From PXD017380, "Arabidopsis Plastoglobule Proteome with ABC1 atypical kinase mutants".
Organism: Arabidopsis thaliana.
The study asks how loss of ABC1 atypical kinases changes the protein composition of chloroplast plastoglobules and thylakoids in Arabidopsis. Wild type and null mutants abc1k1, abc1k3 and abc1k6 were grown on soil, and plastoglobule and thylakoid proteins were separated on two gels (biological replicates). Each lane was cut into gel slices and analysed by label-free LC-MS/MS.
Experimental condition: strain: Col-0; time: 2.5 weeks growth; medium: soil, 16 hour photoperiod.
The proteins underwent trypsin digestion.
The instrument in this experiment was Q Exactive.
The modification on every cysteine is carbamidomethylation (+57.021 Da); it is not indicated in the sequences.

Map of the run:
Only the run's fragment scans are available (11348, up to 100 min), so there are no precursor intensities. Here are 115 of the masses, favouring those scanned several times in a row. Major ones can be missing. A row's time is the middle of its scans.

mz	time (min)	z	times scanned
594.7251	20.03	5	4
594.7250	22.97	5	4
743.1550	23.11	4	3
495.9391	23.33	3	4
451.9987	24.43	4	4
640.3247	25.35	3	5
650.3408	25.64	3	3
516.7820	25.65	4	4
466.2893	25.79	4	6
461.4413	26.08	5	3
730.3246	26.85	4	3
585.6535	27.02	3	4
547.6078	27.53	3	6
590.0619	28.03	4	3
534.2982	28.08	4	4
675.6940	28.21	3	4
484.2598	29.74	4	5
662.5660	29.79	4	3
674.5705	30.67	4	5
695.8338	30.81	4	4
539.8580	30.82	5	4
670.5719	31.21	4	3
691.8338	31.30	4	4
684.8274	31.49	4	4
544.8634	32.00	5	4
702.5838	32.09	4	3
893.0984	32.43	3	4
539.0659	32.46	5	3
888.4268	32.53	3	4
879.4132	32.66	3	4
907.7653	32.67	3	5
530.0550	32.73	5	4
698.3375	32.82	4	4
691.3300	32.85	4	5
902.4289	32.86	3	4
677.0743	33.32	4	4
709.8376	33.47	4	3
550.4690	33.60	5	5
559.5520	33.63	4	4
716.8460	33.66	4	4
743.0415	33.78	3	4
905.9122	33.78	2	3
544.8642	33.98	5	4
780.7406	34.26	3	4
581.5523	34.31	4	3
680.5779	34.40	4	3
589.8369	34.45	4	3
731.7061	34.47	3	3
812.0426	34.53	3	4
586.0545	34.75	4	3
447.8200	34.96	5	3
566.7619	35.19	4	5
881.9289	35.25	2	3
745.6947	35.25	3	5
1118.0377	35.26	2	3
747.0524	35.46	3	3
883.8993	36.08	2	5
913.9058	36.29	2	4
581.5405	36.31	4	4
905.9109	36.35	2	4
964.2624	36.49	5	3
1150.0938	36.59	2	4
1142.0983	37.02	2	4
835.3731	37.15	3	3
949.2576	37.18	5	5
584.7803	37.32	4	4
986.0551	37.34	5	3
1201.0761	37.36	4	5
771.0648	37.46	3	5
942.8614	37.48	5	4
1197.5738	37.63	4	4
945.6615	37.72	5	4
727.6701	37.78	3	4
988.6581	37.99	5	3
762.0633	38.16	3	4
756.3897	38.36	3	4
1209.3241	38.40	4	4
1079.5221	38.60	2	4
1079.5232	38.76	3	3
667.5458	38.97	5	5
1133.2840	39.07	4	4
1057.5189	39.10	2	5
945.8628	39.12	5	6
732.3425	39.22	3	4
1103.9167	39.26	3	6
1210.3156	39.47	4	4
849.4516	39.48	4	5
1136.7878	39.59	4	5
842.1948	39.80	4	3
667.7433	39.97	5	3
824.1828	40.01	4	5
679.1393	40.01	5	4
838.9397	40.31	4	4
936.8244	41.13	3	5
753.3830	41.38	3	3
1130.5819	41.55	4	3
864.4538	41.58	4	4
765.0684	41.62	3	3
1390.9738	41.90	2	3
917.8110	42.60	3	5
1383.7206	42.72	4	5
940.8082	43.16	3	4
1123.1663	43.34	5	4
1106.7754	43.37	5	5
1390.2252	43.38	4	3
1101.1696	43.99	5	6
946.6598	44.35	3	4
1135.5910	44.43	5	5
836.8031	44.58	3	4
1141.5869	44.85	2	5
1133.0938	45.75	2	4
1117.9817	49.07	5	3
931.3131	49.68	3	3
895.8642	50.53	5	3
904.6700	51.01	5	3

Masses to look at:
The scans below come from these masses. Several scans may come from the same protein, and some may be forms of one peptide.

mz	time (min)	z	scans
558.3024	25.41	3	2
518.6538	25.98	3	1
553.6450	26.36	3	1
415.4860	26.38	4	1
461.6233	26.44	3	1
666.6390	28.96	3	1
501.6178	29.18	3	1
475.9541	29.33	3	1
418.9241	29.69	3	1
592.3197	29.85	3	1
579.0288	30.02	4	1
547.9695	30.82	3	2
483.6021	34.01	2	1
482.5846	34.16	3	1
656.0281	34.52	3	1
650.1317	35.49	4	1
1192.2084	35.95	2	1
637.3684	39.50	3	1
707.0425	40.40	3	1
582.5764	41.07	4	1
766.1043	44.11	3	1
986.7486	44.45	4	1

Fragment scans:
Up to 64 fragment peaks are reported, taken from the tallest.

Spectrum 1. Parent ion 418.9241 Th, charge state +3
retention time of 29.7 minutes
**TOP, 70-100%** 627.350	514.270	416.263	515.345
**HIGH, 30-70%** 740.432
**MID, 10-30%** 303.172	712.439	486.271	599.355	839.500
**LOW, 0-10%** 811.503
Sequence: IRDEILVIQR - 0.99
Annotation: 627.350 is b5+, 514.270 is b4+, 416.263 is y3+, 740.432 is b6+, 712.439 is a6+, 486.271 is a4+, 599.355 is a5+, 839.500 is b7+, 811.503 is a7+

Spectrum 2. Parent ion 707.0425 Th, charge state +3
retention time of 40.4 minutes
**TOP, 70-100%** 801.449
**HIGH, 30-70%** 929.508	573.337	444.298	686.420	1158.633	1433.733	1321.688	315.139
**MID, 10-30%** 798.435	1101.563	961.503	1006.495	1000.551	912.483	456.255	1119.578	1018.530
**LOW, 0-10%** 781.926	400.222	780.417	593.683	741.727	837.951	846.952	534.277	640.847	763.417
Sequence: AGDAIEKLYGTAQDIEGVIR - 0.99
Annotation: 801.449 is y7+, 929.508 is y8+, 573.337 is y5+, 444.298 is y4+, 686.420 is y6+, 1158.633 is y11+, 1321.688 is y12+, 798.435 is b8+, 1101.563 is b11-H2O+, 961.503 is b9+, 1000.551 is y9+, 912.483 is y8-NH3+, 456.255 is y8-H2O++, 1119.578 is b11+, 1018.530 is b10+, 781.926 is y14++, 780.417 is b8-H2O+, 837.951 is y15-NH3++

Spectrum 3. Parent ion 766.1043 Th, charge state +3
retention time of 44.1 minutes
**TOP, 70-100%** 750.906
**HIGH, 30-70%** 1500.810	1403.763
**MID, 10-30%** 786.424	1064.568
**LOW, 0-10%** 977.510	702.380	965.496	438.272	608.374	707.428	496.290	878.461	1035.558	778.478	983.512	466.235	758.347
Sequence: QTLLGLVAPPELVEELKSTMK - 0.90
Annotation: 750.906 is y13++, 1500.810 is y13+, 1403.763 is y12+, 786.424 is y14++, 1064.568 is y9+, 702.380 is y12++, 965.496 is y8+, 438.272 is b4-H2O+, 608.374 is b6-H2O+, 778.478 is b8-H2O+, 466.235 is y4+

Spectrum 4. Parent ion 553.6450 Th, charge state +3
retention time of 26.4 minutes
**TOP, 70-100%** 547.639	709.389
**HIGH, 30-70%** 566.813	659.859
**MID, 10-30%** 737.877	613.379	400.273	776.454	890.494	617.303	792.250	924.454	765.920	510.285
Sequence: QLVWNKNYNVKPR - 0.99
Annotation: 547.639 is p-H2O+++, 709.389 is y11++, 566.813 is y9++, 659.859 is y10++, 613.379 is y5+, 400.273 is y3+, 776.454 is y6+, 890.494 is y7+, 765.920 is y12++

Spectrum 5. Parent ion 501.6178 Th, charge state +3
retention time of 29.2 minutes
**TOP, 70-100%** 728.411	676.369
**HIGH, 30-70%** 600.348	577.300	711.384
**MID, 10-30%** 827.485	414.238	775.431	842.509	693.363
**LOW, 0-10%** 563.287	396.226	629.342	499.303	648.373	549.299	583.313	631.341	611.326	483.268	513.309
Sequence: DGKLYVVQTRPQV - 0.99
Annotation: 728.411 is y6+, 676.369 is b6+, 600.348 is y5+, 577.300 is b5+, 711.384 is y6-NH3+, 827.485 is y7+, 414.238 is b4+, 775.431 is b7+, 396.226 is b4-H2O+, 629.342 is b11++, 499.303 is y4+, 648.373 is a6+, 583.313 is y5-NH3+, 483.268 is int(QTRP)

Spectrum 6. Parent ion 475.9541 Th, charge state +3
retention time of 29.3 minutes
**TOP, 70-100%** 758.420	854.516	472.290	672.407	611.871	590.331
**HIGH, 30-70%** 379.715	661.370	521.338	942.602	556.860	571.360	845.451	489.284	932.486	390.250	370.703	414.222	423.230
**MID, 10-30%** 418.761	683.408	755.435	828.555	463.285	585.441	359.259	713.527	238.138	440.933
Sequence: ANQAVNDKLLVLK - 0.99
Annotation: 611.871 is y11-H2O++, 521.338 is y9++, 942.602 is y8+, 556.860 is y10++, 828.555 is y7+, 463.285 is y8-NH3++, 585.441 is y5+, 359.259 is y3+, 713.527 is y6+

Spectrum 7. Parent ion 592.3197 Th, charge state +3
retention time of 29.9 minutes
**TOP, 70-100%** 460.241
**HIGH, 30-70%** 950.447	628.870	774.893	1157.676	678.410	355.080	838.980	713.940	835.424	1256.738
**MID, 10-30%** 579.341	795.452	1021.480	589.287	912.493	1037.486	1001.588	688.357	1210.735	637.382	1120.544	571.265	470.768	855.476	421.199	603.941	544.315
Sequence: LIYKHVADFVEPESK - 0.99
Annotation: 460.241 is y4+, 950.447 is y8+, 774.893 is y13++, 835.424 is y7+, 1021.480 is y9+, 589.287 is y5+, 688.357 is y6+, 637.382 is b5-H2O+, 1120.544 is y10+, 571.265 is y5-H2O+, 470.768 is b8++

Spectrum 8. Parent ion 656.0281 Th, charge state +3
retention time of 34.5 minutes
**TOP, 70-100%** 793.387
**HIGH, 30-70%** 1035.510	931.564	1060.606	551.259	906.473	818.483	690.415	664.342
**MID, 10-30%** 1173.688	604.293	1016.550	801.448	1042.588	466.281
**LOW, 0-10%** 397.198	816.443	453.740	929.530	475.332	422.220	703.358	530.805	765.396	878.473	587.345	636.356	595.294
Sequence: HGVQELEIELQSQLSKK - 0.99
Annotation: 793.387 is b7+, 1035.510 is b9+, 931.564 is y8+, 1060.606 is y9+, 551.259 is b5+, 906.473 is b8+, 818.483 is y7+, 690.415 is y6+, 664.342 is b6+, 1173.688 is y10+, 801.448 is y7-NH3+, 1042.588 is y9-H2O+, 466.281 is y8++, 397.198 is b7++, 453.740 is b8++, 475.332 is y4+, 422.220 is b4+, 530.805 is y9++, 765.396 is a7+, 878.473 is a8+, 587.345 is y10++

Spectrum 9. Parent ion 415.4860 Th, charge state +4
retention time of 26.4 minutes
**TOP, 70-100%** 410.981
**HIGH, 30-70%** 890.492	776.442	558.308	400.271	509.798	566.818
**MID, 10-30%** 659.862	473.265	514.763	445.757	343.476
The same neutral mass as scan 4, in a different charge state and at about the same time. Recurring here: that scan's y3+, y6+, y7+, y9++ and y10++.
Sequence: QLVWNKNYNVKPR - 0.99
Annotation: 410.981 is p-H2O++++, 890.492 is y7+, 776.442 is y6+, 558.308 is y9-NH3++, 400.271 is y3+, 509.798 is y8++, 566.818 is y9++, 659.862 is y10++, 473.265 is y11+++, 445.757 is y7++

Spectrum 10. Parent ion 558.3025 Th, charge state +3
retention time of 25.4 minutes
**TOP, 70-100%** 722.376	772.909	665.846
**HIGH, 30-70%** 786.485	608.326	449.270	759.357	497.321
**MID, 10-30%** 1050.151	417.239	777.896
Sequence: KTLDEGDQGALKEIR - 0.99
Annotation: 722.376 is y13++, 772.909 is y14++, 665.846 is y12++, 786.485 is y7+, 608.326 is y11++, 449.270 is y8-NH3++, 759.357 is b7+, 417.239 is y3+

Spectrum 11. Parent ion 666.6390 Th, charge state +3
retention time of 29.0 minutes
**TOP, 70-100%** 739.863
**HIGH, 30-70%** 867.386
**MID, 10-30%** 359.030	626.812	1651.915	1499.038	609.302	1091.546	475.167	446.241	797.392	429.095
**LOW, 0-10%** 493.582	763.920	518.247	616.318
Sequence: (-17.03)-QMYNPEKEKEEYEAAR - 0.90
Annotation: 739.863 is y12++, 867.386 is y7+, 626.812 is y10++, 609.302 is y5+, 446.241 is y4+

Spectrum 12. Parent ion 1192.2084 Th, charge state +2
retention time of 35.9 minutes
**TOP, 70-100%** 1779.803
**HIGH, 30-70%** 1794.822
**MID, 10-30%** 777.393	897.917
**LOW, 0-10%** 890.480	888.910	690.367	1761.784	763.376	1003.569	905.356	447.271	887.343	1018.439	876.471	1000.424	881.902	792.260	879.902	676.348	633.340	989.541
Sequence: unknown

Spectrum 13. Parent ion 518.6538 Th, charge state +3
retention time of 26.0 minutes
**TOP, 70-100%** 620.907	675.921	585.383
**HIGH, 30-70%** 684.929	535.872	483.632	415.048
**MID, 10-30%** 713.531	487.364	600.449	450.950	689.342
Relative to scan 6, this peptide measures about 128.10 Da heavier. Moved by the same mass, divided by the ion's charge: that scan's y3+ to 487.364 (y4+ here), y5+ to 713.531 (y6+ here), y9++ to 585.383 (y10++ here), y10++ to 620.907 (y11++ here).
Sequence: ANQAVNDKLLVLKK - 0.90
Annotation: 620.907 is y11++, 675.921 is y12-H2O++, 585.383 is y10++, 684.929 is y12++, 713.531 is y6+, 487.364 is y4+, 600.449 is y5+

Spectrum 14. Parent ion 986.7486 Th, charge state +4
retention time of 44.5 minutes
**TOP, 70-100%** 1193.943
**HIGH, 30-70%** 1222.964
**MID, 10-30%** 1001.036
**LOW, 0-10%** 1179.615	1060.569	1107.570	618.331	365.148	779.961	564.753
Sequence: NYSPYYNTIDDLKDQIVDLTVGNNKTLLDIDNTR - 0.60 / another sequence or form - 0.40
Annotation: 1193.943 is y31+++, 1222.964 is y32+++, 1001.036 is y18++, 1060.569 is y9+, 618.331 is y5+, 365.148 is b3+

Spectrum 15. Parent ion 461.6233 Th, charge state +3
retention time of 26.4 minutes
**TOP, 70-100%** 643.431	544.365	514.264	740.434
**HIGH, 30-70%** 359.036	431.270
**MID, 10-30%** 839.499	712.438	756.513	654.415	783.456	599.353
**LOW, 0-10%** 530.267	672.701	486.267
Relative to scan 1, the neutral mass is about 128.10 Da heavier. Shared peaks include scan 1's b4+, b6+ and b7+. Moved by the same mass: that scan's y3+ to 544.365 (y4+ here).
Sequence: IRDEILVIQRK - 0.99
Annotation: 643.431 is y5+, 544.365 is y4+, 514.264 is b4+, 740.434 is b6+, 431.270 is y3+, 839.499 is b7+, 712.438 is a6+, 756.513 is y6+, 486.267 is a4+

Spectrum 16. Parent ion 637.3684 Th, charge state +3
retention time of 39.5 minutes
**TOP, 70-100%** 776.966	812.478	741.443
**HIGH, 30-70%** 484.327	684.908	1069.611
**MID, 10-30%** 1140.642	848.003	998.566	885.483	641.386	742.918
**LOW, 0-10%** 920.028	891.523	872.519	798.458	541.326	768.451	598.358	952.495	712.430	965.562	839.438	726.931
Sequence: AGSAAALSSLVNRLDPVLR - 0.99
Annotation: 776.966 is y14++, 812.478 is y15++, 741.443 is y13++, 484.327 is y4+, 684.908 is y12++, 848.003 is y16++, 641.386 is y11++, 920.028 is y18++, 891.523 is y17++, 541.326 is y9++, 768.451 is y14-NH3++, 712.430 is y6+, 965.562 is y8-NH3+

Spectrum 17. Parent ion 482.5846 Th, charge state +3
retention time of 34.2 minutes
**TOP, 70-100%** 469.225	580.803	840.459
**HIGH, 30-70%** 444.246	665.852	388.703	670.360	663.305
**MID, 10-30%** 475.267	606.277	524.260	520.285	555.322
Sequence: DGLLRDLGHYMR - 0.99
Annotation: 469.225 is y3+, 580.803 is y9++, 840.459 is b8+, 665.852 is y11++, 388.703 is y6++, 670.360 is b6+, 663.305 is y5+, 606.277 is y4+, 524.260 is y8++, 555.322 is b5+

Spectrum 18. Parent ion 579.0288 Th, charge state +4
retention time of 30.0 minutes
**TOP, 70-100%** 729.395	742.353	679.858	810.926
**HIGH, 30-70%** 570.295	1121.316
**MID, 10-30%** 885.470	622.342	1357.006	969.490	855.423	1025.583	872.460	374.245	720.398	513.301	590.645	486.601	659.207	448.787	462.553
Sequence: NNDSDFYVDFAKEEKHVQK - 0.90
Annotation: 729.395 is y12++, 679.858 is y11++, 810.926 is y13++, 622.342 is y10++, 1025.583 is y8+, 374.245 is y3+, 720.398 is y12-H2O++, 513.301 is y8++, 486.601 is y12+++

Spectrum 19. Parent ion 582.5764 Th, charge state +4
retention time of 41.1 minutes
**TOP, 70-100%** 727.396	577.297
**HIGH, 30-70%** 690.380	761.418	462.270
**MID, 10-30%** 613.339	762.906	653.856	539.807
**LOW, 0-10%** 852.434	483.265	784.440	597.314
Sequence: SHDRLKDLLFLDLALDSTVR - 0.90
Annotation: 727.396 is b12++, 577.297 is y5+, 690.380 is y6+, 761.418 is y7+, 462.270 is y4+, 613.339 is b10++, 539.807 is b9++, 852.434 is b7+, 483.265 is b8++

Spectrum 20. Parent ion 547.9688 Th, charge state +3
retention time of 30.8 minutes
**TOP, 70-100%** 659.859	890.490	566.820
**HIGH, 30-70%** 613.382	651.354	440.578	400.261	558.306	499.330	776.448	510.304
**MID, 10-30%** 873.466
Compared with scan 4, this peptide measures about 17.03 Da lighter. Recurring here: that scan's y5+, y6+, y7+, y9++ and y10++.
Sequence: (-17.03)-QLVWNKNYNVKPR - 0.99
Annotation: 659.859 is y10++, 890.490 is y7+, 566.820 is y9++, 613.382 is y5+, 651.354 is y10-NH3++, 558.306 is y9-NH3++, 776.448 is y6+, 873.466 is y7-NH3+

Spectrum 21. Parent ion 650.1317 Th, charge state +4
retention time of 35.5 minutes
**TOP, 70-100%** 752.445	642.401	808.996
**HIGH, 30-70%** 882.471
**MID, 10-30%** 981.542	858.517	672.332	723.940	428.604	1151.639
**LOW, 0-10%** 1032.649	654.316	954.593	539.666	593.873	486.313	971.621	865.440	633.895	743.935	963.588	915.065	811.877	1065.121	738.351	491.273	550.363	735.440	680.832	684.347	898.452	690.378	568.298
Sequence: KNNLDSPLVLGYPSKPIGLFIRR - 0.90
Annotation: 752.445 is y13++, 642.401 is y11++, 808.996 is y14++, 882.471 is b8+, 981.542 is b9+, 858.517 is y15++, 672.332 is b6+, 723.940 is y12++, 428.604 is y11+++, 1151.639 is b11+, 654.316 is b6-H2O+, 954.593 is y8-NH3+, 539.666 is y14+++, 593.873 is y10++, 486.313 is y8++, 971.621 is y8+, 865.440 is b8-NH3+, 633.895 is y11-NH3++, 743.935 is y13-NH3++, 963.588 is y17++, 915.065 is y16++, 491.273 is b9++, 550.363 is y9++

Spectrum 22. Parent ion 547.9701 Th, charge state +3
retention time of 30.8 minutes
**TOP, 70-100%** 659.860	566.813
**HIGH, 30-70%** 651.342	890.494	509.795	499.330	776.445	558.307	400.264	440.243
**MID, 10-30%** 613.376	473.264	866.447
The same precursor as scan 20 and at about the same time. Recurring here: scan 20's y5+, y6+, y7+, y9++ and y10++.
Sequence: (-17.03)-QLVWNKNYNVKPR - 0.99
Annotation: 659.860 is y10++, 566.813 is y9++, 651.342 is y10-NH3++, 890.494 is y7+, 509.795 is y8++, 499.330 is y4+, 776.445 is y6+, 558.307 is y9-NH3++, 400.264 is y3+, 613.376 is y5+, 866.447 is b7+

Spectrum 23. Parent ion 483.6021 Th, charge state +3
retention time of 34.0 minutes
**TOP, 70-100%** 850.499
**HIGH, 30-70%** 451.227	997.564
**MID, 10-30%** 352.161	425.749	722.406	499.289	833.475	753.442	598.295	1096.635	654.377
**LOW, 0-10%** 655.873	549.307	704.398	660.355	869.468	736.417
Sequence: HDVVFPVRFFGK as its M+1 isotope - 0.90
Annotation: 850.499 is y7+, 451.227 is b4+, 997.564 is y8+, 352.161 is b3+, 425.749 is y7++, 499.289 is y8++, 833.475 is y7-NH3+, 753.442 is y6+, 598.295 is b5+, 1096.635 is y9+, 654.377 is y5+, 655.873 is y11++, 549.307 is b9++, 736.417 is y6-NH3+

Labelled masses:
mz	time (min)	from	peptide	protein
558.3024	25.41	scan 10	KTLDEGDQGALKEIR	GWD1
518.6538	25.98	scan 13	ANQAVNDKLLVLKK	GWD1
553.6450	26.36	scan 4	QLVWNKNYNVKPR	GWD1
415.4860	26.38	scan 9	QLVWNKNYNVKPR	GWD1
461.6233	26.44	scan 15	IRDEILVIQRK	GWD1
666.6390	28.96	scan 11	(-17.03)-QMYNPEKEKEEYEAAR	GWD1
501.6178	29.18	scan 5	DGKLYVVQTRPQV	GWD1
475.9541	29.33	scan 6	ANQAVNDKLLVLK	GWD1
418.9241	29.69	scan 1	IRDEILVIQR	GWD1 (or a close relative)
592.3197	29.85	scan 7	LIYKHVADFVEPESK	GWD1
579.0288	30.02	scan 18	NNDSDFYVDFAKEEKHVQK	GWD1
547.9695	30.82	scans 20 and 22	(-17.03)-QLVWNKNYNVKPR	GWD1
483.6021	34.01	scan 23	HDVVFPVRFFGK as its M+1 isotope	-
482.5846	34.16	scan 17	DGLLRDLGHYMR	GWD1
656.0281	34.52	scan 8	HGVQELEIELQSQLSKK	KRT9 of Homo sapiens (or a close relative), a contaminant
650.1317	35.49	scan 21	KNNLDSPLVLGYPSKPIGLFIRR	GWD1
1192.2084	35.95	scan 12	unknown	-
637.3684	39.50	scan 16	AGSAAALSSLVNRLDPVLR	GWD1
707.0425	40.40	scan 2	AGDAIEKLYGTAQDIEGVIR	GWD1
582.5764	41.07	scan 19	SHDRLKDLLFLDLALDSTVR	GWD1
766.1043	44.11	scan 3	QTLLGLVAPPELVEELKSTMK	GWD1
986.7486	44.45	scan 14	NYSPYYNTIDDLKDQIVDLTVGNNKTLLDIDNTR (uncertain)	KRT9 of Homo sapiens (or a close relative), a contaminant, if the peptide is right

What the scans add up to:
- Scans 1, 2, 3, 4, 5, 6, 7, 9, 10, 11, 13, 15, 16, 17, 18, 19, 20, 21 and 22: 16 peptides of Alpha-glucan water dikinase 1, chloroplastic (GWD1, Q9SAC6). These scans cover residues 230-245, 316-330, 467-485, 548-560, 606-616, 692-703, 784-803, 917-935, 1132-1180, 1286-1308 and 1367-1399 of its 1399 residues. 1 of the peptides could also come from a close relative.